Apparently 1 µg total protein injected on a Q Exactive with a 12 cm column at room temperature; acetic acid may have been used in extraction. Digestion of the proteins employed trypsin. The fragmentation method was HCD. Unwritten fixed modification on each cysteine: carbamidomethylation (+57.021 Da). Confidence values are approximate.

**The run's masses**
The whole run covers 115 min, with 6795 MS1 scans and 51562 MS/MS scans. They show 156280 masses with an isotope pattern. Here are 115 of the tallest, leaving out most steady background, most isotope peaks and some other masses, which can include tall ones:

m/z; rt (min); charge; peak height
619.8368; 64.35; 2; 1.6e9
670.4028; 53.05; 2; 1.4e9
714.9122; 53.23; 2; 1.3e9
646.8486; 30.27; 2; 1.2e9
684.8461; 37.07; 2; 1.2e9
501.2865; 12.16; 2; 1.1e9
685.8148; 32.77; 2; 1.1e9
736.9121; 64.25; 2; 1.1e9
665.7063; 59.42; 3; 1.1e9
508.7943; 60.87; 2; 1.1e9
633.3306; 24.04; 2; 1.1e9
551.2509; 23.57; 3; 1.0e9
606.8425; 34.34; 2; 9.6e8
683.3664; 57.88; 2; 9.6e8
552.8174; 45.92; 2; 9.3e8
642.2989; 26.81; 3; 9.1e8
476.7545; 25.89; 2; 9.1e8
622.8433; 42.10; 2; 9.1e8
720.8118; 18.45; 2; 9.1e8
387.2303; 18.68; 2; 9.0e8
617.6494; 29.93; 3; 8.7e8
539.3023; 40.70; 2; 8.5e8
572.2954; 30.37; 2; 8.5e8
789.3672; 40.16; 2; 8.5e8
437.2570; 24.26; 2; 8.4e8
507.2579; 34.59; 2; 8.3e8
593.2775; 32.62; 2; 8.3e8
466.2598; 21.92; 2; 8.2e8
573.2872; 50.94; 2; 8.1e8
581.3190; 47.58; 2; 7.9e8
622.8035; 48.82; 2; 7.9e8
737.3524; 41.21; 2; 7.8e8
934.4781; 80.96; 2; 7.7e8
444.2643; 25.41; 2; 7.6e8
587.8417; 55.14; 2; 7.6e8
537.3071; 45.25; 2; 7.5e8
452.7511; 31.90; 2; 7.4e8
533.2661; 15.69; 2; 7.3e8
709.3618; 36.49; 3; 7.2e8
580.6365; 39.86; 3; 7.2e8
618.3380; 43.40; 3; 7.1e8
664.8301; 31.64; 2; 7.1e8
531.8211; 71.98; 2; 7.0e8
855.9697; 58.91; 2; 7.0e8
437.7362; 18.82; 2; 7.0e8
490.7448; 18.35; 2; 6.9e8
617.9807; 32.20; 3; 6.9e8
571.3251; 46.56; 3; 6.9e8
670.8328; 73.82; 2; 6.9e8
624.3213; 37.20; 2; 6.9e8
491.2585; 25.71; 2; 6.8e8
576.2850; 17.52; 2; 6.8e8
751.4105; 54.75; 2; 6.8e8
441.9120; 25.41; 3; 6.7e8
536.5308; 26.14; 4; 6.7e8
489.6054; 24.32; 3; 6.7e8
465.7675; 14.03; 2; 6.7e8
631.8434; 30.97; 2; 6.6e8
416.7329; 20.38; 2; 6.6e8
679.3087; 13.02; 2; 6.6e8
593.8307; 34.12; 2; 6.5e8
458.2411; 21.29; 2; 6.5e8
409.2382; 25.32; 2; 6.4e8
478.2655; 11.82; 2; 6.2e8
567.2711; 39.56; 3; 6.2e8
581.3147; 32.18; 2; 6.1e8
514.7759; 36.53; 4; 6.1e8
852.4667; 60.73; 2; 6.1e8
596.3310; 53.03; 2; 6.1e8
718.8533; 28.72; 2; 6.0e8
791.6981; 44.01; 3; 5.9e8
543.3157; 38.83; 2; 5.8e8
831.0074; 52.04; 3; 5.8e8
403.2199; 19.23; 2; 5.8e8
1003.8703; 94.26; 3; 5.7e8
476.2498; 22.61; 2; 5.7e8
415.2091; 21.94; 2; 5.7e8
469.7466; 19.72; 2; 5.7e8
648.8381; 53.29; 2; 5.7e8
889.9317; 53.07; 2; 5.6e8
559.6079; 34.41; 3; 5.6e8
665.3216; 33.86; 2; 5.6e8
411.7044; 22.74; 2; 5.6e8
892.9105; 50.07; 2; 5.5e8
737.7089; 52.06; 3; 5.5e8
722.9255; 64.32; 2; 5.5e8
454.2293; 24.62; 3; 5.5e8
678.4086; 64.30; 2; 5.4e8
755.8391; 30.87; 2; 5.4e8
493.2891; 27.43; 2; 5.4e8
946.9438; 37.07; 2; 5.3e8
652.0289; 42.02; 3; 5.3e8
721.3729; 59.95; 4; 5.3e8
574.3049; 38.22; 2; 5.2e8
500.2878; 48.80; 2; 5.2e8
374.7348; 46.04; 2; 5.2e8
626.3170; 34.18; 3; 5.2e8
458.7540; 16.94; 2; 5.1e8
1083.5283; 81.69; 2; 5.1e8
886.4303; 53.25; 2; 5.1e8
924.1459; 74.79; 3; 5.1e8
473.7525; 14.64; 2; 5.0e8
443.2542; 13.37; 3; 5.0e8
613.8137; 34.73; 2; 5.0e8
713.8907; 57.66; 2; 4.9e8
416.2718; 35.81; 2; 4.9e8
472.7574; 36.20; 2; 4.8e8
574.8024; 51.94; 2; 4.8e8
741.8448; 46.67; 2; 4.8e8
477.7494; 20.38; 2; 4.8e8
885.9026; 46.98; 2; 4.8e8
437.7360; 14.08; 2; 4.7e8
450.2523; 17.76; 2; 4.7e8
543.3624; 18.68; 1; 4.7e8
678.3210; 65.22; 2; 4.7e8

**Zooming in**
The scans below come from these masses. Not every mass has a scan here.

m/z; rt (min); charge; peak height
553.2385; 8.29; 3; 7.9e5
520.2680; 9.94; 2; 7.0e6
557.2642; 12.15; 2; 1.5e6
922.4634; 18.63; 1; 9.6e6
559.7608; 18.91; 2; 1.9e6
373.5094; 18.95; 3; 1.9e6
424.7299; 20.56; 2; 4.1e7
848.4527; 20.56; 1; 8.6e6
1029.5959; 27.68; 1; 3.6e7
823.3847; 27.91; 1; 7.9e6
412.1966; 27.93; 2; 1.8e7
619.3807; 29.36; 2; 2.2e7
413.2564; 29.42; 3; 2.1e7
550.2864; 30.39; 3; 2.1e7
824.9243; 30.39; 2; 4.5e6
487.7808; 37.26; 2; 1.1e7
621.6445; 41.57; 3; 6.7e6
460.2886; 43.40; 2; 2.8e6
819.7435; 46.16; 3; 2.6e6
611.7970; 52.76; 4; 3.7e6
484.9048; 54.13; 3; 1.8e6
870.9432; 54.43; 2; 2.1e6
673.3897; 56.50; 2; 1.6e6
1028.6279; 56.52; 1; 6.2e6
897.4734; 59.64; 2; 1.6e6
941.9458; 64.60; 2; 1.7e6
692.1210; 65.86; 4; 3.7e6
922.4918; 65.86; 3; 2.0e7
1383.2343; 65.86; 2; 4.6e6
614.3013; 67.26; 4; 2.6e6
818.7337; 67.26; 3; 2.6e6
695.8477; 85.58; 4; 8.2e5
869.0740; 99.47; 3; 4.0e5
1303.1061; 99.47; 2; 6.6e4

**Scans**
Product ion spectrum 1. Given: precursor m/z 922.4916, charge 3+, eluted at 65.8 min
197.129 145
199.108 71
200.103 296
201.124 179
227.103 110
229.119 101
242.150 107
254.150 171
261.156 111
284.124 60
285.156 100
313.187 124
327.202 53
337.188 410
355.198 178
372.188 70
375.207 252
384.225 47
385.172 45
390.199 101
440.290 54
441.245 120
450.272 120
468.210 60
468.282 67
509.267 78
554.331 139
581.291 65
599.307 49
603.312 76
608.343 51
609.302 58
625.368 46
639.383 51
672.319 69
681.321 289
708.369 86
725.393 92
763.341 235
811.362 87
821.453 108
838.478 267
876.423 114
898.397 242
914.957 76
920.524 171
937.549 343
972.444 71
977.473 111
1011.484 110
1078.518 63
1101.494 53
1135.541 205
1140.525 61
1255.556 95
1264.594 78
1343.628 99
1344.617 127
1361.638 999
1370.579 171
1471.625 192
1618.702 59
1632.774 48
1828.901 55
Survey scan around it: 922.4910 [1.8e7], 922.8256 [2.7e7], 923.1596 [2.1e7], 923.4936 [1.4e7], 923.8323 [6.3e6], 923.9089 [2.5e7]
Potential peptides:
1. AQIQIGNIVPVGTLPEGTTICNVENK, 0.99
Annotated peaks:
197.129 145 internal VP
199.108 71 internal PE-28
200.103 296 b2
201.124 179 internal VE-28
227.103 110 internal PE
229.119 101 internal VE
242.150 107 internal QI
254.150 171 internal PVG
261.156 111 y2
284.124 60 internal PEG
285.156 100 internal IGN
313.187 124 b3
327.202 53 internal NIV
337.188 410 none
355.198 178 internal PVGT
372.188 70 y3-18
375.207 252 none
384.225 47 internal GNIV
385.172 45 internal PEGT
390.199 101 y3
440.290 54 none
441.245 120 b4
450.272 120 none
468.210 60 none
468.282 67 internal PVGTL
509.267 78 none
554.331 139 b5
581.291 65 none
599.307 49 internal PEGTTI
603.312 76 y5
608.343 51 none
609.302 58 none
625.368 46 none
639.383 51 none
672.319 69 y12-18^2+
681.321 289 y12^2+
708.369 86 b7-17
725.393 92 b7
763.341 235 y6
811.362 87 none
821.453 108 b8-17
838.478 267 b8
876.423 114 y7
898.397 242 none
914.957 76 y17^2+
920.524 171 b9-17
937.549 343 b9
972.444 71 none
977.473 111 y8
1011.484 110 none
1078.518 63 y9
1101.494 53 none
1135.541 205 y10
1140.525 61 none
1255.556 95 none
1264.594 78 y11
1343.628 99 y12-18
1344.617 127 y12-17
1361.638 999 y12
1370.579 171 none
1471.625 192 none
1618.702 59 none
1632.774 48 y15
1828.901 55 y17

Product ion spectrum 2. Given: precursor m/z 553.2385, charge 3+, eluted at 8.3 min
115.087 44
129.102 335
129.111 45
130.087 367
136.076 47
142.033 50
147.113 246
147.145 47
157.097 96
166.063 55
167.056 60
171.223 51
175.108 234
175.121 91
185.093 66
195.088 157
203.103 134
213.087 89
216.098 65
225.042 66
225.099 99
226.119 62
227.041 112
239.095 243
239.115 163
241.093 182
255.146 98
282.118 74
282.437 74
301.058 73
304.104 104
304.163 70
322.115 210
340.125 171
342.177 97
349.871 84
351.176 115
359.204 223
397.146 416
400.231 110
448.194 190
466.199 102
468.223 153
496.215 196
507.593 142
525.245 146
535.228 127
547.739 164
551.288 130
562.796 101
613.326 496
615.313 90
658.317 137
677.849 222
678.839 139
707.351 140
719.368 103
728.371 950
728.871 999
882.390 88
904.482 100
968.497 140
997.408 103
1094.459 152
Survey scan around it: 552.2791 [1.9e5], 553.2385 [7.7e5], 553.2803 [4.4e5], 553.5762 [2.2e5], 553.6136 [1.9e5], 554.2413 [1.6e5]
Potential peptides:
1. THSTHPDSEDSGPYK, 0.70
2. none of these, 0.30
Annotated peaks:
115.087 44 none
129.102 335 y1-18
129.111 45 none
130.087 367 y1-17
136.076 47 immonium Y
142.033 50 none
147.113 246 y1
147.145 47 none
157.097 96 none
166.063 55 none
167.056 60 none
171.223 51 none
175.108 234 none
175.121 91 none
185.093 66 none
195.088 157 none
203.103 134 none
213.087 89 none
216.098 65 none
225.042 66 none
225.099 99 none
226.119 62 none
227.041 112 none
239.095 243 none
239.115 163 b2
241.093 182 none
255.146 98 none
282.118 74 none
282.437 74 none
301.058 73 none
304.104 104 none
304.163 70 none
322.115 210 none
340.125 171 none
342.177 97 none
349.871 84 none
351.176 115 none
359.204 223 none
397.146 416 none
400.231 110 none
448.194 190 none
466.199 102 none
468.223 153 none
496.215 196 none
507.593 142 none
525.245 146 none
535.228 127 none
547.739 164 y10^2+
551.288 130 y5
562.796 101 none
613.326 496 none
615.313 90 none
658.317 137 none
677.849 222 none
678.839 139 none
707.351 140 none
719.368 103 none
728.371 950 none
728.871 999 none
882.390 88 y8
904.482 100 none
968.497 140 none
997.408 103 y9
1094.459 152 y10

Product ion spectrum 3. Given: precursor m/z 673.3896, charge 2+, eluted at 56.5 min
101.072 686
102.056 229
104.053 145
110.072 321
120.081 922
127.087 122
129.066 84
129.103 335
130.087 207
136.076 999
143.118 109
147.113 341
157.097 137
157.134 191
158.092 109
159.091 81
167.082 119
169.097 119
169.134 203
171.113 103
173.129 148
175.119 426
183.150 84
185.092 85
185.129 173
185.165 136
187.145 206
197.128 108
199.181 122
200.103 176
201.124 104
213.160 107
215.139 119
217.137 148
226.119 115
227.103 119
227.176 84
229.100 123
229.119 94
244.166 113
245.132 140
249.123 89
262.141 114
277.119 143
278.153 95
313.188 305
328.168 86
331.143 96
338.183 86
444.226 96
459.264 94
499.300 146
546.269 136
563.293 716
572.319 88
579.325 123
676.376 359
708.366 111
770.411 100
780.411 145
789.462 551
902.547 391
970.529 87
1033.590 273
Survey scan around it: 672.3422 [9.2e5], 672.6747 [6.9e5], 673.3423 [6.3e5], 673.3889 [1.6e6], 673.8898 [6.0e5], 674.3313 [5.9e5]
Potential peptides:
1. IAQMLLLPQYR, 0.99
Annotated peaks:
101.072 686 immonium Q
102.056 229 none
104.053 145 immonium M
110.072 321 none
120.081 922 none
127.087 122 none
129.066 84 none
129.103 335 none
130.087 207 none
136.076 999 immonium Y
143.118 109 none
147.113 341 none
157.097 137 none
157.134 191 a2
158.092 109 y1-17
159.091 81 none
167.082 119 none
169.097 119 none
169.134 203 none
171.113 103 none
173.129 148 none
175.119 426 y1
183.150 84 none
185.092 85 none
185.129 173 b2
185.165 136 none
187.145 206 none
197.128 108 none
199.181 122 none
200.103 176 none
201.124 104 none
213.160 107 none
215.139 119 none
217.137 148 none
226.119 115 none
227.103 119 none
227.176 84 none
229.100 123 none
229.119 94 none
244.166 113 none
245.132 140 none
249.123 89 none
262.141 114 none
277.119 143 none
278.153 95 none
313.188 305 b3
328.168 86 none
331.143 96 internal AQM
338.183 86 y2
444.226 96 b4
459.264 94 none
499.300 146 none
546.269 136 y4-17
563.293 716 y4
572.319 88 none
579.325 123 none
676.376 359 y5
708.366 111 none
770.411 100 none
780.411 145 none
789.462 551 y6
902.547 391 y7
970.529 87 none
1033.590 273 y8

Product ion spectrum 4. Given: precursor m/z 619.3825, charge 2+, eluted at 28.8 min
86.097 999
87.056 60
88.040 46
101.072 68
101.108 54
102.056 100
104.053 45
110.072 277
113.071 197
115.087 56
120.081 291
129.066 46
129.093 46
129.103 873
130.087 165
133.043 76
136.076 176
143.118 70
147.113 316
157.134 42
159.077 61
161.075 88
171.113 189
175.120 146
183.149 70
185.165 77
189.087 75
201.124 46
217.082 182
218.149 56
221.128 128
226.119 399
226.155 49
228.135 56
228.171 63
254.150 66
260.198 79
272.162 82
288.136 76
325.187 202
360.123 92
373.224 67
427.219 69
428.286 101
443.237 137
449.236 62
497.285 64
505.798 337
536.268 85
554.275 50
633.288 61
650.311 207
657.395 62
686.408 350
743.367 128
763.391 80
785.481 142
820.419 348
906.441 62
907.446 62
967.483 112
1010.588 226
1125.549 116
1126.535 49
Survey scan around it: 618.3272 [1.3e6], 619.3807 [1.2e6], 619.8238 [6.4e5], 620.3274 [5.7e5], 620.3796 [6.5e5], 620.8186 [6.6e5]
Potential peptides:
1. KVPQVPETVLK, 0.99
Annotated peaks:
86.097 999 immonium L/I
87.056 60 none
88.040 46 none
101.072 68 immonium Q
101.108 54 a1
102.056 100 immonium E
104.053 45 none
110.072 277 none
113.071 197 none
115.087 56 none
120.081 291 none
129.066 46 none
129.093 46 none
129.103 873 y1-18
130.087 165 y1-17
133.043 76 none
136.076 176 none
143.118 70 none
147.113 316 y1
157.134 42 none
159.077 61 none
161.075 88 none
171.113 189 none
175.120 146 none
183.149 70 none
185.165 77 none
189.087 75 none
201.124 46 none
217.082 182 none
218.149 56 none
221.128 128 none
226.119 399 none
226.155 49 none
228.135 56 none
228.171 63 b2
254.150 66 none
260.198 79 y2
272.162 82 none
288.136 76 none
325.187 202 internal VPQ
360.123 92 none
373.224 67 none
427.219 69 internal VPET
428.286 101 none
443.237 137 none
449.236 62 none
497.285 64 y9-17^2+
505.798 337 y9^2+
536.268 85 none
554.275 50 none
633.288 61 none
650.311 207 none
657.395 62 none
686.408 350 y6
743.367 128 none
763.391 80 none
785.481 142 y7
820.419 348 none
906.441 62 none
907.446 62 none
967.483 112 none
1010.588 226 y9
1125.549 116 none
1126.535 49 none

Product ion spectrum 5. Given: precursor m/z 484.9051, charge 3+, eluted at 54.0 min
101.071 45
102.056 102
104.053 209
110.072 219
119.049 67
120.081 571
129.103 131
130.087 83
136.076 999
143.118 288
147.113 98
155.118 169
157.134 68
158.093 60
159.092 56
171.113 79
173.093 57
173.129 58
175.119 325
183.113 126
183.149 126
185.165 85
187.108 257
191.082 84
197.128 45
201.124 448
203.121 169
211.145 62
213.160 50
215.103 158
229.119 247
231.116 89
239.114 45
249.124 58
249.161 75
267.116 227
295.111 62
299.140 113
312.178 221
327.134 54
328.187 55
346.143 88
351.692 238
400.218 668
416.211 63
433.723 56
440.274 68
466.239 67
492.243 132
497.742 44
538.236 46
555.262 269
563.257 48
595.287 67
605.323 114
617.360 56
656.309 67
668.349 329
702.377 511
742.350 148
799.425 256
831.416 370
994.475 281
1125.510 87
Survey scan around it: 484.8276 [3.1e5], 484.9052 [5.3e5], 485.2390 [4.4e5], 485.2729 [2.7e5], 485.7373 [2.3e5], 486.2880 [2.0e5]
Potential peptides:
1. LDVMYYLNEHR, 0.99
Annotated peaks:
101.071 45 none
102.056 102 immonium E
104.053 209 immonium M
110.072 219 immonium H
119.049 67 none
120.081 571 none
129.103 131 none
130.087 83 none
136.076 999 immonium Y
143.118 288 none
147.113 98 none
155.118 169 none
157.134 68 none
158.093 60 y1-17
159.092 56 none
171.113 79 none
173.093 57 none
173.129 58 none
175.119 325 y1
183.113 126 none
183.149 126 none
185.165 85 none
187.108 257 internal DV-28
191.082 84 none
197.128 45 none
201.124 448 a2
203.121 169 internal VM-28
211.145 62 none
213.160 50 none
215.103 158 internal DV
229.119 247 b2
231.116 89 internal VM
239.114 45 none
249.124 58 none
249.161 75 none
267.116 227 internal MY-28
295.111 62 internal MY
299.140 113 internal YY-28
312.178 221 y2
327.134 54 internal YY
328.187 55 b3
346.143 88 internal DVM
351.692 238 none
400.218 668 none
416.211 63 y6^2+
433.723 56 none
440.274 68 none
466.239 67 none
492.243 132 none
497.742 44 y7^2+
538.236 46 y4-17
555.262 269 y4
563.257 48 y8^2+
595.287 67 none
605.323 114 none
617.360 56 none
656.309 67 none
668.349 329 y5
702.377 511 none
742.350 148 none
799.425 256 none
831.416 370 y6
994.475 281 y7
1125.510 87 y8
Probable second peptide in the scan: GLPPLWMR/2 at m/z 485.27, with b2 171.113, y3 492.243, y4 605.323, y5 702.377, y6 799.425

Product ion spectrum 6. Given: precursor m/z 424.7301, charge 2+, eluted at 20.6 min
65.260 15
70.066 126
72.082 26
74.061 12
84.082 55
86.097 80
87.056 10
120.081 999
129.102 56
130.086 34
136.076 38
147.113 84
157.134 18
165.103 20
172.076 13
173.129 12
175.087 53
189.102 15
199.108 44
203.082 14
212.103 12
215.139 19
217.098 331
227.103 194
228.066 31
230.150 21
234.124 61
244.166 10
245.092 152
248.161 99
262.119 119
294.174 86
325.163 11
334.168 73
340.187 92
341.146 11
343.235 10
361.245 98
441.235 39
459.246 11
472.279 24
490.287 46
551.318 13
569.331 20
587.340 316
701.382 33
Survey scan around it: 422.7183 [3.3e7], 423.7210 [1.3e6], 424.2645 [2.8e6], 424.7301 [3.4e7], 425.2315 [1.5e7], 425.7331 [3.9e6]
Potential peptides:
1. FNPELTK, 0.99
Annotated peaks:
65.260 15 none
70.066 126 immonium P
72.082 26 none
74.061 12 immonium T
84.082 55 immonium K-17
86.097 80 immonium L/I
87.056 10 immonium N
120.081 999 immonium F
129.102 56 y1-18
130.086 34 y1-17
136.076 38 none
147.113 84 y1
157.134 18 none
165.103 20 none
172.076 13 none
173.129 12 none
175.087 53 none
189.102 15 none
199.108 44 internal PE-28
203.082 14 none
212.103 12 internal NP
215.139 19 internal LT
217.098 331 none
227.103 194 internal PE
228.066 31 none
230.150 21 y2-18
234.124 61 a2
244.166 10 none
245.092 152 b2-17
248.161 99 y2
262.119 119 b2
294.174 86 y5^2+
325.163 11 none
334.168 73 none
340.187 92 internal PEL
341.146 11 internal NPE
343.235 10 y3-18
361.245 98 y3
441.235 39 internal PELT
459.246 11 none
472.279 24 y4-18
490.287 46 y4
551.318 13 none
569.331 20 y5-18
587.340 316 y5
701.382 33 y6

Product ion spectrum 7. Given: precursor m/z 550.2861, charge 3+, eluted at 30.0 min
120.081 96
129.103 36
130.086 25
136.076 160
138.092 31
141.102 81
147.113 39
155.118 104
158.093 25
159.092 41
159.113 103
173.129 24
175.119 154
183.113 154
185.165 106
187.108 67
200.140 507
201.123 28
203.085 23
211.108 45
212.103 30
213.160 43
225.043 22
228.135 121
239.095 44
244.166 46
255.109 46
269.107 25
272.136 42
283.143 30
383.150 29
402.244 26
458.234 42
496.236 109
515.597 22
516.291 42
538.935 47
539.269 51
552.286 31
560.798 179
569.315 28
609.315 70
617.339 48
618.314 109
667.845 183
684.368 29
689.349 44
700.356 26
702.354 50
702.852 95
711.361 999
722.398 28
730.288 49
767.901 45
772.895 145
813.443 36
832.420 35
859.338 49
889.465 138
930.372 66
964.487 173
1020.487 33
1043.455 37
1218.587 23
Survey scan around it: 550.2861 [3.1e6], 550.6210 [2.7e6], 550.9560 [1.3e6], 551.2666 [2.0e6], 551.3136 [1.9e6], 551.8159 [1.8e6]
Potential peptides:
1. NLSVDRPSYTNLNR, 0.99
Annotated peaks:
120.081 96 none
129.103 36 none
130.086 25 none
136.076 160 immonium Y
138.092 31 none
141.102 81 none
147.113 39 none
155.118 104 none
158.093 25 y1-17
159.092 41 none
159.113 103 internal SV-28
173.129 24 internal LS-28
175.119 154 y1
183.113 154 internal LS-18
185.165 106 none
187.108 67 internal SV
200.140 507 a2
201.123 28 internal LS
203.085 23 none
211.108 45 b2-17
212.103 30 none
213.160 43 none
225.043 22 none
228.135 121 b2
239.095 44 none
244.166 46 none
255.109 46 none
269.107 25 none
272.136 42 y2-17
283.143 30 none
383.150 29 none
402.244 26 y3
458.234 42 internal SVDR
496.236 109 none
515.597 22 none
516.291 42 y4
538.935 47 none
539.269 51 none
552.286 31 y9-17^2+
560.798 179 y9^2+
569.315 28 none
609.315 70 none
617.339 48 y5
618.314 109 y10^2+
667.845 183 y11^2+
684.368 29 none
689.349 44 none
700.356 26 none
702.354 50 y12-18^2+
702.852 95 y12-17^2+
711.361 999 y12^2+
722.398 28 none
730.288 49 none
767.901 45 y13^2+
772.895 145 none
813.443 36 none
832.420 35 none
859.338 49 none
889.465 138 none
930.372 66 none
964.487 173 y8
1020.487 33 none
1043.455 37 none
1218.587 23 y10-17

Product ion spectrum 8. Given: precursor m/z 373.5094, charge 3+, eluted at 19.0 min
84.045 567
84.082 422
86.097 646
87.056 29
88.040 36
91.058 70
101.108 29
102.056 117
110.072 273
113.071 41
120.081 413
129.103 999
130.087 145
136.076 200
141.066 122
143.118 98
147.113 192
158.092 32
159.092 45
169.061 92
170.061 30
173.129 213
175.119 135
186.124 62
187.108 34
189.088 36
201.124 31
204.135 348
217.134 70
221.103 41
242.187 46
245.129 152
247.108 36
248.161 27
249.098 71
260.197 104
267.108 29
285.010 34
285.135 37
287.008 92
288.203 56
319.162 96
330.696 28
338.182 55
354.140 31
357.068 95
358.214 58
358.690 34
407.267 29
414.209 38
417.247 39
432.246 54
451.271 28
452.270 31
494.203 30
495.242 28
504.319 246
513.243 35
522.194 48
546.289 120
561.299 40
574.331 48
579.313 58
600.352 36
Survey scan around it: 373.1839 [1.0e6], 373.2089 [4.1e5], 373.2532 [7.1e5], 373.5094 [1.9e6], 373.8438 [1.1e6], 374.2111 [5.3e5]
Potential peptides:
1. EGSEHFLDGK, 0.99
Annotated peaks:
84.045 567 immonium E-18
84.082 422 immonium K-17
86.097 646 immonium L/I
87.056 29 none
88.040 36 immonium D
91.058 70 none
101.108 29 immonium K
102.056 117 a1
110.072 273 immonium H
113.071 41 none
120.081 413 immonium F
129.103 999 y1-18
130.087 145 y1-17
136.076 200 none
141.066 122 none
143.118 98 none
147.113 192 y1
158.092 32 none
159.092 45 none
169.061 92 b2-18
170.061 30 none
173.129 213 none
175.119 135 none
186.124 62 y2-18
187.108 34 y2-17
189.088 36 none
201.124 31 none
204.135 348 y2
217.134 70 none
221.103 41 none
242.187 46 none
245.129 152 none
247.108 36 none
248.161 27 none
249.098 71 none
260.197 104 none
267.108 29 none
285.010 34 none
285.135 37 none
287.008 92 none
288.203 56 none
319.162 96 y3
330.696 28 none
338.182 55 none
354.140 31 internal SEH
357.068 95 none
358.214 58 none
358.690 34 y6^2+
407.267 29 none
414.209 38 y7-18^2+
417.247 39 none
432.246 54 y4
451.271 28 none
452.270 31 none
494.203 30 none
495.242 28 y9^2+
504.319 246 none
513.243 35 internal HFLD
522.194 48 b5-18
546.289 120 none
561.299 40 y5-18
574.331 48 none
579.313 58 y5
600.352 36 none

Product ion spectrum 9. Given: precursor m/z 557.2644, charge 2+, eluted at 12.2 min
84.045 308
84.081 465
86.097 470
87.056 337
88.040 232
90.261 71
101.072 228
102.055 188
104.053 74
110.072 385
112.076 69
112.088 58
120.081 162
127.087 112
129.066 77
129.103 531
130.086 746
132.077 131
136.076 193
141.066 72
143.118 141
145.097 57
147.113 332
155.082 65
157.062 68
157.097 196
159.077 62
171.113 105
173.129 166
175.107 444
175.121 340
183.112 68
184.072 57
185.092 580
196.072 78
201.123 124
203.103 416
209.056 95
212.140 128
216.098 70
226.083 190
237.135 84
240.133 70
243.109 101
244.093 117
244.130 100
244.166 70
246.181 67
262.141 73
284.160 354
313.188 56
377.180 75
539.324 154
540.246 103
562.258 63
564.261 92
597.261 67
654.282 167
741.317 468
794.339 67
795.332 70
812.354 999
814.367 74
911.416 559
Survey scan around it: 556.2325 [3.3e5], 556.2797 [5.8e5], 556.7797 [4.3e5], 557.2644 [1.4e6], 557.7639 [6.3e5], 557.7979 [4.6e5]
Potential peptides:
1. TTVASNYSDR, 0.99
Annotated peaks:
84.045 308 none
84.081 465 none
86.097 470 none
87.056 337 immonium N
88.040 232 immonium D
90.261 71 none
101.072 228 none
102.055 188 none
104.053 74 none
110.072 385 none
112.076 69 none
112.088 58 immonium R-17
120.081 162 none
127.087 112 none
129.066 77 none
129.103 531 none
130.086 746 none
132.077 131 none
136.076 193 immonium Y
141.066 72 none
143.118 141 none
145.097 57 none
147.113 332 none
155.082 65 none
157.062 68 none
157.097 196 none
159.077 62 none
171.113 105 none
173.129 166 none
175.107 444 a2
175.121 340 y1
183.112 68 none
184.072 57 none
185.092 580 b2-18
196.072 78 none
201.123 124 none
203.103 416 b2
209.056 95 none
212.140 128 none
216.098 70 none
226.083 190 none
237.135 84 none
240.133 70 none
243.109 101 none
244.093 117 none
244.130 100 none
244.166 70 none
246.181 67 none
262.141 73 none
284.160 354 b3-18
313.188 56 none
377.180 75 y3
539.324 154 none
540.246 103 y4
562.258 63 none
564.261 92 none
597.261 67 none
654.282 167 y5
741.317 468 y6
794.339 67 y7-18
795.332 70 y7-17
812.354 999 y7
814.367 74 none
911.416 559 y8

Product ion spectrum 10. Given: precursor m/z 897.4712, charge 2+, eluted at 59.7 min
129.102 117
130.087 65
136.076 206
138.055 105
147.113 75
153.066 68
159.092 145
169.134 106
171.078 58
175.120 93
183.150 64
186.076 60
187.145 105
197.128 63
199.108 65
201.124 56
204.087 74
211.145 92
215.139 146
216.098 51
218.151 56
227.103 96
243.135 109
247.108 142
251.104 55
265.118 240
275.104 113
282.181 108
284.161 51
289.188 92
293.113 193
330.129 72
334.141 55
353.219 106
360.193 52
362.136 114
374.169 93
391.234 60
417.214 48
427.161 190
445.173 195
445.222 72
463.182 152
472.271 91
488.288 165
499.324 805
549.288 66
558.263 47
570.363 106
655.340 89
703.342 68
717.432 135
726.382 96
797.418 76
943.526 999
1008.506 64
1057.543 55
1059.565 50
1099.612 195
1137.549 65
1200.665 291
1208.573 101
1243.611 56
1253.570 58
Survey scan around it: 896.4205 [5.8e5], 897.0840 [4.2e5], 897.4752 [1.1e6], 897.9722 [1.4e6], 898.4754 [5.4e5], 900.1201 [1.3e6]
Potential peptides:
1. EYSTITGVPEFAPLAAK, 0.99
Annotated peaks:
129.102 117 y1-18
130.087 65 y1-17
136.076 206 immonium Y
138.055 105 none
147.113 75 y1
153.066 68 none
159.092 145 none
169.134 106 internal VP-28
171.078 58 none
175.120 93 none
183.150 64 internal PL-28
186.076 60 none
187.145 105 internal TI-28
197.128 63 internal VP
199.108 65 internal PE-28
201.124 56 y2-17
204.087 74 none
211.145 92 internal PL
215.139 146 internal TI
216.098 51 none
218.151 56 y2
227.103 96 internal PE
243.135 109 none
247.108 142 none
251.104 55 internal YS
265.118 240 a2
275.104 113 b2-18
282.181 108 internal APL
284.161 51 none
289.188 92 y3
293.113 193 b2
330.129 72 none
334.141 55 none
353.219 106 internal APLA
360.193 52 none
362.136 114 b3-18
374.169 93 internal PEF
391.234 60 none
417.214 48 none
427.161 190 none
445.173 195 none
445.222 72 none
463.182 152 b4-18
472.271 91 y9^2+
488.288 165 none
499.324 805 y5
549.288 66 none
558.263 47 none
570.363 106 y6
655.340 89 none
703.342 68 none
717.432 135 y7
726.382 96 none
797.418 76 none
943.526 999 y9
1008.506 64 none
1057.543 55 none
1059.565 50 none
1099.612 195 y11
1137.549 65 none
1200.665 291 y12
1208.573 101 none
1243.611 56 none
1253.570 58 none

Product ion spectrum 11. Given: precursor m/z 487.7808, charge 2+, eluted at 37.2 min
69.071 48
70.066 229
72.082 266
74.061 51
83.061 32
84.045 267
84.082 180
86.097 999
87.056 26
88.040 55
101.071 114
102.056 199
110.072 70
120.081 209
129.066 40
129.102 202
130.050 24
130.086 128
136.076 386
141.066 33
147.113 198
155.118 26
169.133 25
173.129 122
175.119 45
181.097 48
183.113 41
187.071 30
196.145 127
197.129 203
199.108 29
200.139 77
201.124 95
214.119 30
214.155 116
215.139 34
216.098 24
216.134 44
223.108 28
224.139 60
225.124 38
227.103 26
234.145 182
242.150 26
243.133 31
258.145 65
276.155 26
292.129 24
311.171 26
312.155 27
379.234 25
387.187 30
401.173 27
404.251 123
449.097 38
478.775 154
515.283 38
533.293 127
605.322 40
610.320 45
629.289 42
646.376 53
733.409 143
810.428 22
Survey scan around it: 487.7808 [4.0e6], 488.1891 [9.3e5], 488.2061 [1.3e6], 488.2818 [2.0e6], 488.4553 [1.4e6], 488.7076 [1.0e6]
Potential peptides:
1. QLSLEGLSK, 0.99
Annotated peaks:
69.071 48 none
70.066 229 none
72.082 266 none
74.061 51 none
83.061 32 none
84.045 267 immonium E-18
84.082 180 immonium K-17
86.097 999 immonium L/I
87.056 26 none
88.040 55 none
101.071 114 a1
102.056 199 immonium E
110.072 70 none
120.081 209 none
129.066 40 none
129.102 202 y1-18
130.050 24 none
130.086 128 y1-17
136.076 386 none
141.066 33 none
147.113 198 y1
155.118 26 none
169.133 25 none
173.129 122 internal LS-28
175.119 45 none
181.097 48 none
183.113 41 internal LS-18
187.071 30 internal EG
196.145 127 none
197.129 203 none
199.108 29 none
200.139 77 none
201.124 95 internal LS
214.119 30 none
214.155 116 a2
215.139 34 internal LE-28
216.098 24 none
216.134 44 y2-18
223.108 28 none
224.139 60 b2-18
225.124 38 b2-17
227.103 26 none
234.145 182 y2
242.150 26 b2
243.133 31 internal LE
258.145 65 y5-18^2+
276.155 26 none
292.129 24 none
311.171 26 b3-18
312.155 27 b3-17
379.234 25 none
387.187 30 internal SLEG
401.173 27 none
404.251 123 y4
449.097 38 none
478.775 154 precursor-18^2+
515.283 38 y5-18
533.293 127 y5
605.322 40 none
610.320 45 b6-18
629.289 42 none
646.376 53 y6
733.409 143 y7
810.428 22 none

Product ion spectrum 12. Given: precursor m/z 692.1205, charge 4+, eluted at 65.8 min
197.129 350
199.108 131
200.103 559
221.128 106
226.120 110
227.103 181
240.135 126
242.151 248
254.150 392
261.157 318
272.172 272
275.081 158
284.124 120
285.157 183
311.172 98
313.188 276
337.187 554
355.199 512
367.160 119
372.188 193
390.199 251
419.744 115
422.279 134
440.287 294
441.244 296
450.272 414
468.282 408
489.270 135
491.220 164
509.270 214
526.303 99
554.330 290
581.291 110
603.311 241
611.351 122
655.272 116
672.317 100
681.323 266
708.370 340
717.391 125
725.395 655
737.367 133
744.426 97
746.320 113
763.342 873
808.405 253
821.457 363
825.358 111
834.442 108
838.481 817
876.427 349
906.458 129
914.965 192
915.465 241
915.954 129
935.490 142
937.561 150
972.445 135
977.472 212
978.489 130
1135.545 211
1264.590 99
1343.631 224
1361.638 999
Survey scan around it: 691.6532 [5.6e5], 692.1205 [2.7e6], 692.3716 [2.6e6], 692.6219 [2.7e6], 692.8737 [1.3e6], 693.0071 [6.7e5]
Same neutral mass as scan 1, at another charge and at about the same time. Shared peaks include that scan's y6, y7, y8, y10, y11, y12, y12^2+ and y17^2+.
Potential peptides:
1. AQIQIGNIVPVGTLPEGTTICNVENK, 0.99
Annotated peaks:
197.129 350 internal VP
199.108 131 internal PE-28
200.103 559 b2
221.128 106 none
226.120 110 none
227.103 181 internal PE
240.135 126 none
242.151 248 internal QI
254.150 392 internal PVG
261.157 318 y2
272.172 272 none
275.081 158 internal CN
284.124 120 internal PEG
285.157 183 internal IGN
311.172 98 none
313.188 276 b3
337.187 554 none
355.199 512 internal PVGT
367.160 119 none
372.188 193 y3-18
390.199 251 y3
419.744 115 none
422.279 134 none
440.287 294 none
441.244 296 b4
450.272 414 none
468.282 408 internal PVGTL
489.270 135 y4
491.220 164 none
509.270 214 none
526.303 99 none
554.330 290 b5
581.291 110 none
603.311 241 y5
611.351 122 b6
655.272 116 none
672.317 100 y12-18^2+
681.323 266 y12^2+
708.370 340 b7-17
717.391 125 none
725.395 655 b7
737.367 133 none
744.426 97 none
746.320 113 y6-17
763.342 873 y6
808.405 253 none
821.457 363 b8-17
825.358 111 none
834.442 108 none
838.481 817 b8
876.427 349 y7
906.458 129 none
914.965 192 y17^2+
915.465 241 y17^2+ M+1
915.954 129 none
935.490 142 none
937.561 150 none
972.445 135 none
977.472 212 y8
978.489 130 none
1135.545 211 y10
1264.590 99 y11
1343.631 224 y12-18
1361.638 999 y12

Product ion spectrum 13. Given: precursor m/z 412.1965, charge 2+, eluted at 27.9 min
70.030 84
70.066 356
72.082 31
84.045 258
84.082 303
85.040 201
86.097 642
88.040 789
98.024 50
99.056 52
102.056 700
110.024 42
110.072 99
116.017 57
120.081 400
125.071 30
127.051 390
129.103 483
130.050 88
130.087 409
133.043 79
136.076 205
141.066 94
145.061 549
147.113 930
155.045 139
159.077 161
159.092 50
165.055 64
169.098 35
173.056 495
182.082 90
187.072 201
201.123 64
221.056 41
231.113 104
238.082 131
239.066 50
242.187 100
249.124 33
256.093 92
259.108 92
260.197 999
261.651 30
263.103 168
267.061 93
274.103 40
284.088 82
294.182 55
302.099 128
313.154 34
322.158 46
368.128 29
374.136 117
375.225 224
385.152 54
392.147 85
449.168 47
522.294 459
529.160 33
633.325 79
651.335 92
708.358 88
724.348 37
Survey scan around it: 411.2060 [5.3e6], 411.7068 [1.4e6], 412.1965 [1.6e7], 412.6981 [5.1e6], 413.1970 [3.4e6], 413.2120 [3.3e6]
Potential peptides:
1. DGELDFK, 0.95
Annotated peaks:
70.030 84 none
70.066 356 none
72.082 31 none
84.045 258 immonium E-18
84.082 303 immonium K-17
85.040 201 none
86.097 642 immonium L/I
88.040 789 a1
98.024 50 none
99.056 52 none
102.056 700 immonium E
110.024 42 none
110.072 99 none
116.017 57 none
120.081 400 immonium F
125.071 30 none
127.051 390 none
129.103 483 y1-18
130.050 88 none
130.087 409 y1-17
133.043 79 none
136.076 205 none
141.066 94 none
145.061 549 a2
147.113 930 y1
155.045 139 b2-18
159.077 161 internal GE-28
159.092 50 none
165.055 64 none
169.098 35 none
173.056 495 b2
182.082 90 none
187.072 201 internal GE
201.123 64 none
221.056 41 none
231.113 104 none
238.082 131 none
239.066 50 none
242.187 100 none
249.124 33 none
256.093 92 none
259.108 92 none
260.197 999 none
261.651 30 y4^2+
263.103 168 internal DF
267.061 93 none
274.103 40 a3
284.088 82 b3-18
294.182 55 y2
302.099 128 b3
313.154 34 none
322.158 46 none
368.128 29 none
374.136 117 none
375.225 224 none
385.152 54 none
392.147 85 none
449.168 47 none
522.294 459 y4
529.160 33 none
633.325 79 y5-18
651.335 92 y5
708.358 88 y6
724.348 37 none

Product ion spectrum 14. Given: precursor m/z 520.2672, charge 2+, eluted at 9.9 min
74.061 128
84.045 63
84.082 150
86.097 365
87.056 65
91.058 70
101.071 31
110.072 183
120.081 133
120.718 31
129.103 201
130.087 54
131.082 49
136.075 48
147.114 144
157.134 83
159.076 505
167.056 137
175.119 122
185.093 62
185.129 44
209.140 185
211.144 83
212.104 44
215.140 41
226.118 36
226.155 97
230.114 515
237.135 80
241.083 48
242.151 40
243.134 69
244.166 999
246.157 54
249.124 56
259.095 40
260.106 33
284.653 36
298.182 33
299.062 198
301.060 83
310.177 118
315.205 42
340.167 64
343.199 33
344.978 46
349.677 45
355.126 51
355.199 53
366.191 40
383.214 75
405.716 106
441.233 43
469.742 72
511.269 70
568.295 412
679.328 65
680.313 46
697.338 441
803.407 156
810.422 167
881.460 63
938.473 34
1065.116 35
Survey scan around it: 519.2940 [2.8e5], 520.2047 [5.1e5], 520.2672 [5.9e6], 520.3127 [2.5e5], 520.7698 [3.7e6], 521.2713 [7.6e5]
Potential peptides:
1. TGALEGQHAR, 0.99
Annotated peaks:
74.061 128 a1
84.045 63 immonium E-18
84.082 150 none
86.097 365 immonium L/I
87.056 65 none
91.058 70 none
101.071 31 immonium Q
110.072 183 immonium H
120.081 133 none
120.718 31 none
129.103 201 none
130.087 54 none
131.082 49 a2
136.075 48 none
147.114 144 none
157.134 83 internal AL-28
159.076 505 b2
167.056 137 none
175.119 122 y1
185.093 62 none
185.129 44 internal AL
209.140 185 none
211.144 83 none
212.104 44 b3-18
215.140 41 internal LE-28
226.118 36 none
226.155 97 none
230.114 515 b3
237.135 80 none
241.083 48 none
242.151 40 internal GAL
243.134 69 internal LE
244.166 999 none
246.157 54 y2
249.124 56 none
259.095 40 none
260.106 33 none
284.653 36 y5^2+
298.182 33 none
299.062 198 none
301.060 83 none
310.177 118 none
315.205 42 a4
340.167 64 y6-18^2+
343.199 33 b4
344.978 46 none
349.677 45 none
355.126 51 none
355.199 53 none
366.191 40 y3-17
383.214 75 y3
405.716 106 y7^2+
441.233 43 y8^2+
469.742 72 y9^2+
511.269 70 y4
568.295 412 y5
679.328 65 y6-18
680.313 46 y6-17
697.338 441 y6
803.407 156 none
810.422 167 y7
881.460 63 y8
938.473 34 y9
1065.116 35 none

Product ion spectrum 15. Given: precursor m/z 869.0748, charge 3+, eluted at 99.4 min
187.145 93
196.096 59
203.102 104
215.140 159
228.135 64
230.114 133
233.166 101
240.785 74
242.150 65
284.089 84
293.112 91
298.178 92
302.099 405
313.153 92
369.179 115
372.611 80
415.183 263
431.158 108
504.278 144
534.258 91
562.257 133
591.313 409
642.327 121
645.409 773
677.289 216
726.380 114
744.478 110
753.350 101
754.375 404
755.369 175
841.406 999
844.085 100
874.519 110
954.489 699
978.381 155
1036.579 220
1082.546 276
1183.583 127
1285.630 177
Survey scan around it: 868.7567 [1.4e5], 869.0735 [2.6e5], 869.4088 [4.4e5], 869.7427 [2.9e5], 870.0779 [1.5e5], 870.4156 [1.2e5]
Potential peptides:
1. N[Deamidated]GELFDDWETLTTQLSYSTLDR, 0.98
Annotated peaks:
187.145 93 internal TL-28
196.096 59 none
203.102 104 internal TT
215.140 159 internal TL
228.135 64 none
230.114 133 internal TQ
233.166 101 none
240.785 74 none
242.150 65 internal QL
284.089 84 b3-18
293.112 91 none
298.178 92 none
302.099 405 b3
313.153 92 none
369.179 115 y6-17^2+
372.611 80 none
415.183 263 b4
431.158 108 internal DWE
504.278 144 y4
534.258 91 a5
562.257 133 b5
591.313 409 y5
642.327 121 none
645.409 773 none
677.289 216 b6
726.380 114 none
744.478 110 none
753.350 101 none
754.375 404 y6
755.369 175 none
841.406 999 y7
844.085 100 none
874.519 110 none
954.489 699 y8
978.381 155 b8
1036.579 220 none
1082.546 276 y9
1183.583 127 y10
1285.630 177 none

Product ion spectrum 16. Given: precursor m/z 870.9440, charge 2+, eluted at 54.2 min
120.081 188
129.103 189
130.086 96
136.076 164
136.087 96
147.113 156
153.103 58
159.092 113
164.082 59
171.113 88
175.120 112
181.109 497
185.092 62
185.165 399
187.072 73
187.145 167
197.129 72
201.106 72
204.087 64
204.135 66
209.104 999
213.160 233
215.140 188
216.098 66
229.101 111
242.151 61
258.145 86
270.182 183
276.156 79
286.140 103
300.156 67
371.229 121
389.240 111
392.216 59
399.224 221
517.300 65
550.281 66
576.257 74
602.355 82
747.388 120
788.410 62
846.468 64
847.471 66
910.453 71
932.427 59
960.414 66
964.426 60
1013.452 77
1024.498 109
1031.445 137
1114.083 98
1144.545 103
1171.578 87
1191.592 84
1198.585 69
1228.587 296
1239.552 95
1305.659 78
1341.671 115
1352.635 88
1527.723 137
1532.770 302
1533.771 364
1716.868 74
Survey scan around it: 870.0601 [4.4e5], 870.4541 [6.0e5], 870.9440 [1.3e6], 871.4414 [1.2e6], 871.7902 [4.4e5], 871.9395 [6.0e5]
Potential peptides:
1. IVGEIGFNYTEEQLK with an M+1 precursor, 0.90
Annotated peaks:
120.081 188 immonium F
129.103 189 y1-18
130.086 96 y1-17
136.076 164 immonium Y
136.087 96 none
147.113 156 y1
153.103 58 none
159.092 113 none
164.082 59 none
171.113 88 none
175.120 112 none
181.109 497 none
185.092 62 none
185.165 399 a2
187.072 73 none
187.145 167 none
197.129 72 none
201.106 72 none
204.087 64 none
204.135 66 none
209.104 999 none
213.160 233 b2
215.140 188 none
216.098 66 none
229.101 111 none
242.151 61 none
258.145 86 none
270.182 183 b3
276.156 79 none
286.140 103 internal VGE
300.156 67 internal GEI
371.229 121 y3-17
389.240 111 none
392.216 59 none
399.224 221 b4
517.300 65 y4
550.281 66 none
576.257 74 none
602.355 82 none
747.388 120 y6
788.410 62 none
846.468 64 none
847.471 66 none
910.453 71 y7
932.427 59 none
960.414 66 none
964.426 60 none
1013.452 77 none
1024.498 109 y8
1031.445 137 none
1114.083 98 none
1144.545 103 none
1171.578 87 none
1191.592 84 none
1198.585 69 none
1228.587 296 y10
1239.552 95 none
1305.659 78 none
1341.671 115 y11
1352.635 88 b12
1527.723 137 y13
1532.770 302 none
1533.771 364 none
1716.868 74 none

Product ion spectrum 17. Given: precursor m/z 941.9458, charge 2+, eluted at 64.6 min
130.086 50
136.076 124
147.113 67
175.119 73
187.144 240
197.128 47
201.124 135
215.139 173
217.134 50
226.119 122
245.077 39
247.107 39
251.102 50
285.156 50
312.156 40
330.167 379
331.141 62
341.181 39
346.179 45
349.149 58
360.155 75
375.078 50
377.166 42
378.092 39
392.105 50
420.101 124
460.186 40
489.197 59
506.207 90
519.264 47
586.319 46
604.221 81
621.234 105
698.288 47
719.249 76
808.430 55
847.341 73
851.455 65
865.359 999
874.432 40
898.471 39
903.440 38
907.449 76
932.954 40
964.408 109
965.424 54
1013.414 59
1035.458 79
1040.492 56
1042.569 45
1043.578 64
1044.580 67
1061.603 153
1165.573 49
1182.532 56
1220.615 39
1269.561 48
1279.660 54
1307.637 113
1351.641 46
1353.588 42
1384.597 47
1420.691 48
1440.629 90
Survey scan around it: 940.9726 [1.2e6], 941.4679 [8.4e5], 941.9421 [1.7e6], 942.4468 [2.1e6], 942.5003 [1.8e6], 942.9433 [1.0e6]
Potential peptides:
1. TLDIGNSFAVPFDEDDK, 0.99
Annotated peaks:
130.086 50 y1-17
136.076 124 none
147.113 67 y1
175.119 73 none
187.144 240 a2
197.128 47 b2-18
201.124 135 none
215.139 173 b2
217.134 50 none
226.119 122 none
245.077 39 internal DE
247.107 39 none
251.102 50 none
285.156 50 internal IGN
312.156 40 b3-18
330.167 379 b3
331.141 62 internal NSF-18
341.181 39 none
346.179 45 none
349.149 58 internal NSF
360.155 75 internal PFD
375.078 50 none
377.166 42 y3
378.092 39 none
392.105 50 none
420.101 124 none
460.186 40 none
489.197 59 internal PFDE
506.207 90 y4
519.264 47 none
586.319 46 none
604.221 81 internal PFDED
621.234 105 y5
698.288 47 none
719.249 76 internal PFDEDD
808.430 55 none
847.341 73 y7-18
851.455 65 none
865.359 999 y7
874.432 40 none
898.471 39 none
903.440 38 none
907.449 76 none
932.954 40 none
964.408 109 none
965.424 54 none
1013.414 59 none
1035.458 79 y9
1040.492 56 none
1042.569 45 none
1043.578 64 none
1044.580 67 none
1061.603 153 none
1165.573 49 none
1182.532 56 y10
1220.615 39 none
1269.561 48 y11
1279.660 54 none
1307.637 113 none
1351.641 46 none
1353.588 42 none
1384.597 47 none
1420.691 48 none
1440.629 90 y13

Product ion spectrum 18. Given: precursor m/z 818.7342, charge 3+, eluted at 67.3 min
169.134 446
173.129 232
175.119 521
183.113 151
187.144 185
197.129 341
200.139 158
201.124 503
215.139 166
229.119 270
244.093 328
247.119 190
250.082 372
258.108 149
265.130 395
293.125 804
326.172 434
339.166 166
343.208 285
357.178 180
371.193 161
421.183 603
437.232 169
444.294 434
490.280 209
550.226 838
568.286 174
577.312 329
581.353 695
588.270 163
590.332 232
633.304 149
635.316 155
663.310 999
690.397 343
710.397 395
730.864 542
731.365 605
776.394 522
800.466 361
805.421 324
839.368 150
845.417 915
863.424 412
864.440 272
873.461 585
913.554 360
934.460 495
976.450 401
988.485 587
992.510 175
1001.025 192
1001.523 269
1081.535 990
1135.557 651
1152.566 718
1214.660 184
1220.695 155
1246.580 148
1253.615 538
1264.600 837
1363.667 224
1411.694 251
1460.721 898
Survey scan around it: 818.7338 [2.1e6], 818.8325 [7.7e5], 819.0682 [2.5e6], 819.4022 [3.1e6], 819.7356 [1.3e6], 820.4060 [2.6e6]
Potential peptides:
1. [Delta:H(2)C(2)]-EHQELLSMPVEFDYEHGLVR, 0.85
2. none of these, 0.15
Annotated peaks:
169.134 446 internal PV-28
173.129 232 internal LS-28
175.119 521 y1
183.113 151 internal LS-18
187.144 185 none
197.129 341 internal PV
200.139 158 none
201.124 503 internal LS
215.139 166 none
229.119 270 internal VE
244.093 328 none
247.119 190 none
250.082 372 none
258.108 149 internal QE
265.130 395 a2
293.125 804 b2
326.172 434 internal PVE
339.166 166 none
343.208 285 none
357.178 180 none
371.193 161 internal QEL
421.183 603 b3
437.232 169 y7^2+
444.294 434 y4
490.280 209 none
550.226 838 b4
568.286 174 y9^2+
577.312 329 none
581.353 695 y5
588.270 163 internal PVEFD
590.332 232 none
633.304 149 none
635.316 155 a5
663.310 999 b5
690.397 343 none
710.397 395 y6
730.864 542 y12^2+
731.365 605 y12^2+ M+1
776.394 522 b6
800.466 361 none
805.421 324 none
839.368 150 none
845.417 915 b7-18
863.424 412 b7
864.440 272 none
873.461 585 y7
913.554 360 none
934.460 495 none
976.450 401 b8-18
988.485 587 y8
992.510 175 none
1001.025 192 none
1001.523 269 none
1081.535 990 y18^2+
1135.557 651 y9
1152.566 718 none
1214.660 184 none
1220.695 155 none
1246.580 148 y10-18
1253.615 538 none
1264.600 837 y10
1363.667 224 y11
1411.694 251 none
1460.721 898 y12

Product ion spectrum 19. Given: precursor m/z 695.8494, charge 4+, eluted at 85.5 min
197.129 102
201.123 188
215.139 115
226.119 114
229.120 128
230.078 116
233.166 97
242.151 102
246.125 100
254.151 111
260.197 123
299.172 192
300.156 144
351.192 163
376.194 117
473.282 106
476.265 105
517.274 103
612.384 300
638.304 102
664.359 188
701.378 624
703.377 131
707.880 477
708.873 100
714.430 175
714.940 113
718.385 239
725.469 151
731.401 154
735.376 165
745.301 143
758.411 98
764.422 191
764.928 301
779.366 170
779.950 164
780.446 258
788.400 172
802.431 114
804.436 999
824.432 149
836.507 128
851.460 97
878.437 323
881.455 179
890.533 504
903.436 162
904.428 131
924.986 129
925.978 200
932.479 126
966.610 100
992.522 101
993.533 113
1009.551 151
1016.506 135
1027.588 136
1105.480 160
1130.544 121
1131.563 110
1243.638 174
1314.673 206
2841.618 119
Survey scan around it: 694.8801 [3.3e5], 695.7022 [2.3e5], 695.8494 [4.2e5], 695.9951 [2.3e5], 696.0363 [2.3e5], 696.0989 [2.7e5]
Potential peptides:
1. MPSCLSSLDNFLSWNHPIVSSFIK with an M+1 precursor, 0.90
Annotated peaks:
197.129 102 none
201.123 188 none
215.139 115 none
226.119 114 none
229.120 128 none
230.078 116 none
233.166 97 none
242.151 102 none
246.125 100 none
254.151 111 none
260.197 123 y2
299.172 192 none
300.156 144 none
351.192 163 none
376.194 117 none
473.282 106 none
476.265 105 none
517.274 103 none
612.384 300 none
638.304 102 none
664.359 188 y11^2+
701.378 624 none
703.377 131 none
707.880 477 y12^2+
708.873 100 none
714.430 175 none
714.940 113 none
718.385 239 none
725.469 151 none
731.401 154 none
735.376 165 none
745.301 143 b7-18
758.411 98 none
764.422 191 y13^2+
764.928 301 y13^2+ M+1
779.366 170 none
779.950 164 none
780.446 258 none
788.400 172 none
802.431 114 none
804.436 999 none
824.432 149 none
836.507 128 none
851.460 97 none
878.437 323 none
881.455 179 none
890.533 504 y8
903.436 162 none
904.428 131 none
924.986 129 none
925.978 200 none
932.479 126 none
966.610 100 none
992.522 101 none
993.533 113 none
1009.551 151 none
1016.506 135 none
1027.588 136 y9
1105.480 160 b10
1130.544 121 none
1131.563 110 none
1243.638 174 none
1314.673 206 none
2841.618 119 none

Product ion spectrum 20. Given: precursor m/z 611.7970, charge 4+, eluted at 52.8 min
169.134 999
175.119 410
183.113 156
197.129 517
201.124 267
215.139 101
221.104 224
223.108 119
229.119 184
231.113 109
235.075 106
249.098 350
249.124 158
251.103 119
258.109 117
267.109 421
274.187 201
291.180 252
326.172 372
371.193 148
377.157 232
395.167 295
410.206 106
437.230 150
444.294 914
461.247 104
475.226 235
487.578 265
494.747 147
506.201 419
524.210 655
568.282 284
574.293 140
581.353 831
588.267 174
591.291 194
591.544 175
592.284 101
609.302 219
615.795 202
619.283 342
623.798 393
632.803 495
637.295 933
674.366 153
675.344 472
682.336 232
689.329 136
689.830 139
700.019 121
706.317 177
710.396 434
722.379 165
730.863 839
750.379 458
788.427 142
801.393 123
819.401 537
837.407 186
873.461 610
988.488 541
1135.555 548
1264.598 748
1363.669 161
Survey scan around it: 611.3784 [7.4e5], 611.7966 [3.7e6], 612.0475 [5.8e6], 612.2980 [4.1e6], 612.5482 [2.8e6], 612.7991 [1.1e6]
Relative to scan 18, this peptide measures about 10.02 Da lighter. Recurring here: that scan's y7, y7^2+, y8, y9, y9^2+, y10, y11 and y12^2+.
Potential peptides:
1. EHQELLSM[Oxidation]PVEFDYEHGLVR, 0.99
Annotated peaks:
169.134 999 internal PV-28
175.119 410 y1
183.113 156 internal LS-18
197.129 517 internal PV
201.124 267 internal LS
215.139 101 none
221.104 224 none
223.108 119 none
229.119 184 internal VE
231.113 109 none
235.075 106 internal SM[Oxidation]
249.098 350 b2-18
249.124 158 none
251.103 119 none
258.109 117 internal QE
267.109 421 b2
274.187 201 y2
291.180 252 y5^2+
326.172 372 internal PVE
371.193 148 internal QEL
377.157 232 b3-18
395.167 295 b3
410.206 106 b7-18^2+
437.230 150 y7^2+
444.294 914 y4
461.247 104 internal LLSM[Oxidation]
475.226 235 none
487.578 265 y12^3+
494.747 147 y8^2+
506.201 419 b4-18
524.210 655 b4
568.282 284 y9^2+
574.293 140 none
581.353 831 y5
588.267 174 internal PVEFD
591.291 194 none
591.544 175 none
592.284 101 none
609.302 219 a5
615.795 202 none
619.283 342 b5-18
623.798 393 y10-18^2+
632.803 495 y10^2+
637.295 933 b5
674.366 153 none
675.344 472 none
682.336 232 y11^2+
689.329 136 none
689.830 139 none
700.019 121 none
706.317 177 none
710.396 434 y6
722.379 165 none
730.863 839 y12^2+
750.379 458 b6
788.427 142 none
801.393 123 none
819.401 537 b7-18
837.407 186 b7
873.461 610 y7
988.488 541 y8
1135.555 548 y9
1264.598 748 y10
1363.669 161 y11

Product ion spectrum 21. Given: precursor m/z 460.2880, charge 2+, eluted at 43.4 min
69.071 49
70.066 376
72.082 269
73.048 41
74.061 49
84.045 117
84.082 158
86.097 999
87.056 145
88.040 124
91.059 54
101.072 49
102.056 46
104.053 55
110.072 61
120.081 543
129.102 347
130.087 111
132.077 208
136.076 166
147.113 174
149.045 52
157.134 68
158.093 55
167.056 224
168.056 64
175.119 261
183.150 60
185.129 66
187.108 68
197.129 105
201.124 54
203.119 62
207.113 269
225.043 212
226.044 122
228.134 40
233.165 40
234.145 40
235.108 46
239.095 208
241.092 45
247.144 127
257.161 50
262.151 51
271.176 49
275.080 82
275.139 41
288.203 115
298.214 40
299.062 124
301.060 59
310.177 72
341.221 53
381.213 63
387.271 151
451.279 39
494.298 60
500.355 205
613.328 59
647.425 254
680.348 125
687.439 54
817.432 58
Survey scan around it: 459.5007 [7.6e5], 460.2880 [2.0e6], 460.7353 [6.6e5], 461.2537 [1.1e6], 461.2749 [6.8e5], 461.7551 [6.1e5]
Potential peptides:
1. QLALLAYK, 0.90
Annotated peaks:
69.071 49 none
70.066 376 none
72.082 269 none
73.048 41 none
74.061 49 none
84.045 117 immonium Q-17
84.082 158 immonium K-17
86.097 999 immonium L/I
87.056 145 none
88.040 124 none
91.059 54 none
101.072 49 a1
102.056 46 none
104.053 55 none
110.072 61 none
120.081 543 none
129.102 347 y1-18
130.087 111 y1-17
132.077 208 none
136.076 166 immonium Y
147.113 174 y1
149.045 52 none
157.134 68 none
158.093 55 none
167.056 224 none
168.056 64 none
175.119 261 none
183.150 60 none
185.129 66 none
187.108 68 none
197.129 105 none
201.124 54 none
203.119 62 none
207.113 269 none
225.043 212 none
226.044 122 none
228.134 40 none
233.165 40 none
234.145 40 none
235.108 46 none
239.095 208 none
241.092 45 none
247.144 127 none
257.161 50 none
262.151 51 none
271.176 49 none
275.080 82 none
275.139 41 none
288.203 115 none
298.214 40 internal LAL
299.062 124 none
301.060 59 none
310.177 72 y2
341.221 53 none
381.213 63 y3
387.271 151 none
451.279 39 precursor-18^2+
494.298 60 y4
500.355 205 none
613.328 59 none
647.425 254 none
680.348 125 none
687.439 54 none
817.432 58 none

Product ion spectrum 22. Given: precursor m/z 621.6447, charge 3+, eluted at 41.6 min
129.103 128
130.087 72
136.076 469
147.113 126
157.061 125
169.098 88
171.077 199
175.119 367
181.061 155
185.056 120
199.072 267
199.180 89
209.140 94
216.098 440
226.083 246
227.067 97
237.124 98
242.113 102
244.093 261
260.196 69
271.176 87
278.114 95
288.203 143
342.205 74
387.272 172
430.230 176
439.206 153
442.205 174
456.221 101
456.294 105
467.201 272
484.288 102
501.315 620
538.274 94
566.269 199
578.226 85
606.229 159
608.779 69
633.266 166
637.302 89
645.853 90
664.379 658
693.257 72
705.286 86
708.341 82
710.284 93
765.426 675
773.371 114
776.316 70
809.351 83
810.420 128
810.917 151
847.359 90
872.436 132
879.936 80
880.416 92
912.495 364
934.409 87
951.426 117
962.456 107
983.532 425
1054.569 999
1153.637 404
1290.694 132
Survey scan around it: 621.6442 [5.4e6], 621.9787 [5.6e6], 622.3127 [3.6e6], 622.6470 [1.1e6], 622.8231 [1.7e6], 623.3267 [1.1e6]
Potential peptides:
1. NESNQHVAAFTYNVLR, 0.99
Annotated peaks:
129.103 128 none
130.087 72 none
136.076 469 immonium Y
147.113 126 none
157.061 125 none
169.098 88 none
171.077 199 none
175.119 367 y1
181.061 155 none
185.056 120 none
199.072 267 none
199.180 89 none
209.140 94 none
216.098 440 a2
226.083 246 b2-18
227.067 97 b2-17
237.124 98 none
242.113 102 none
244.093 261 b2
260.196 69 none
271.176 87 y2-17
278.114 95 internal YN
288.203 143 y2
342.205 74 none
387.272 172 y3
430.230 176 none
439.206 153 none
442.205 174 none
456.221 101 none
456.294 105 none
467.201 272 internal SNQH
484.288 102 y4-17
501.315 620 y4
538.274 94 none
566.269 199 none
578.226 85 none
606.229 159 none
608.779 69 none
633.266 166 none
637.302 89 none
645.853 90 y11^2+
664.379 658 y5
693.257 72 b6-17
705.286 86 none
708.341 82 none
710.284 93 b6
765.426 675 y6
773.371 114 none
776.316 70 none
809.351 83 b7
810.420 128 y14^2+
810.917 151 y14^2+ M+1
847.359 90 none
872.436 132 none
879.936 80 none
880.416 92 none
912.495 364 y7
934.409 87 b9-17
951.426 117 b9
962.456 107 none
983.532 425 y8
1054.569 999 y9
1153.637 404 y10
1290.694 132 y11

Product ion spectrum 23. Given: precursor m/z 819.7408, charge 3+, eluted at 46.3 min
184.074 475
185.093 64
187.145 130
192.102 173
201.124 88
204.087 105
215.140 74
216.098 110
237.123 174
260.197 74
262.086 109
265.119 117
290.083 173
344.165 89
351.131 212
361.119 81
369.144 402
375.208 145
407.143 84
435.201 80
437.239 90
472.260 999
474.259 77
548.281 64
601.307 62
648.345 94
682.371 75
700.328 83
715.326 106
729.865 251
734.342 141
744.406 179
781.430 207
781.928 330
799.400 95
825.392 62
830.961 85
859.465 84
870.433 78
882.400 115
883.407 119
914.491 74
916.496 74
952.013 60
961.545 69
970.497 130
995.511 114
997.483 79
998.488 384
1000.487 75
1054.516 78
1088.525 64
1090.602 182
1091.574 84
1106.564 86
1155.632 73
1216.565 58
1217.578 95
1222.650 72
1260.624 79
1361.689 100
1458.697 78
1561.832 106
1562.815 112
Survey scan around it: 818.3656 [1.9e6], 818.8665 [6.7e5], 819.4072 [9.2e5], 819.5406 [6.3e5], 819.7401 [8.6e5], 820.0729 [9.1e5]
Potential peptides:
1. YTCEANGVPTHAQLTVLEPPMK with an M+1 precursor, 0.99
Annotated peaks:
184.074 475 none
185.093 64 none
187.145 130 none
192.102 173 none
201.124 88 none
204.087 105 none
215.140 74 none
216.098 110 none
237.123 174 a2
260.197 74 none
262.086 109 none
265.119 117 b2
290.083 173 none
344.165 89 none
351.131 212 none
361.119 81 internal CEA
369.144 402 none
375.208 145 y3
407.143 84 b3-18
435.201 80 none
437.239 90 internal LEPP
472.260 999 y4
474.259 77 none
548.281 64 none
601.307 62 y5
648.345 94 internal PTHAQL
682.371 75 y12^2+
700.328 83 none
715.326 106 b13^2+
729.865 251 none
734.342 141 none
744.406 179 none
781.430 207 y14^2+
781.928 330 y14^2+ M+1
799.400 95 none
825.392 62 none
830.961 85 y15^2+
859.465 84 y16^2+
870.433 78 none
882.400 115 none
883.407 119 none
914.491 74 y8
916.496 74 y17^2+
952.013 60 y18^2+
961.545 69 none
970.497 130 none
995.511 114 none
997.483 79 none
998.488 384 none
1000.487 75 none
1054.516 78 none
1088.525 64 none
1090.602 182 none
1091.574 84 none
1106.564 86 none
1155.632 73 y10
1216.565 58 none
1217.578 95 none
1222.650 72 none
1260.624 79 none
1361.689 100 none
1458.697 78 none
1561.832 106 y14
1562.815 112 none

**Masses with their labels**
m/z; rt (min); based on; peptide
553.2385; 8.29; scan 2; THSTHPDSEDSGPYK (uncertain)
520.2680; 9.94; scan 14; TGALEGQHAR
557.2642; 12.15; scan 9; TTVASNYSDR
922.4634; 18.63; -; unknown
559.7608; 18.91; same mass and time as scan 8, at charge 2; EGSEHFLDGK
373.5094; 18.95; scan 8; EGSEHFLDGK
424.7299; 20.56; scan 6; FNPELTK
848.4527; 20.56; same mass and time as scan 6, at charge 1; FNPELTK
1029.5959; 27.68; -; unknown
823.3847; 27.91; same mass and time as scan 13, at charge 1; DGELDFK
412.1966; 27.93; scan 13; DGELDFK
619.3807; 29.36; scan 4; KVPQVPETVLK
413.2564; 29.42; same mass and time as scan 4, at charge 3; KVPQVPETVLK
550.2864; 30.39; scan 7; NLSVDRPSYTNLNR
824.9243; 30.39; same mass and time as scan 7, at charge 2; NLSVDRPSYTNLNR
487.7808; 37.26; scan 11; QLSLEGLSK
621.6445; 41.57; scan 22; NESNQHVAAFTYNVLR
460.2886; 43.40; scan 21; QLALLAYK
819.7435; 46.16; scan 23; YTCEANGVPTHAQLTVLEPPMK with an M+1 precursor
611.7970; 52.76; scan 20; EHQELLSM[Oxidation]PVEFDYEHGLVR
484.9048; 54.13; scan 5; LDVMYYLNEHR
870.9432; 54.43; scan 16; IVGEIGFNYTEEQLK with an M+1 precursor
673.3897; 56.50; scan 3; IAQMLLLPQYR
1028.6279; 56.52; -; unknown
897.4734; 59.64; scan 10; EYSTITGVPEFAPLAAK
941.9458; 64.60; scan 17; TLDIGNSFAVPFDEDDK
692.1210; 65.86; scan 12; AQIQIGNIVPVGTLPEGTTICNVENK
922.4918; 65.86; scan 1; AQIQIGNIVPVGTLPEGTTICNVENK
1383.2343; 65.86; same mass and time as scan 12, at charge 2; AQIQIGNIVPVGTLPEGTTICNVENK
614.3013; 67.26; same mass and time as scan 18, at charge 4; [Delta:H(2)C(2)]-EHQELLSMPVEFDYEHGLVR
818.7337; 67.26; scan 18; [Delta:H(2)C(2)]-EHQELLSMPVEFDYEHGLVR
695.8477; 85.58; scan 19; MPSCLSSLDNFLSWNHPIVSSFIK with an M+1 precursor
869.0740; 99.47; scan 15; N[Deamidated]GELFDDWETLTTQLSYSTLDR
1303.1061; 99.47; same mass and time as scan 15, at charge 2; N[Deamidated]GELFDDWETLTTQLSYSTLDR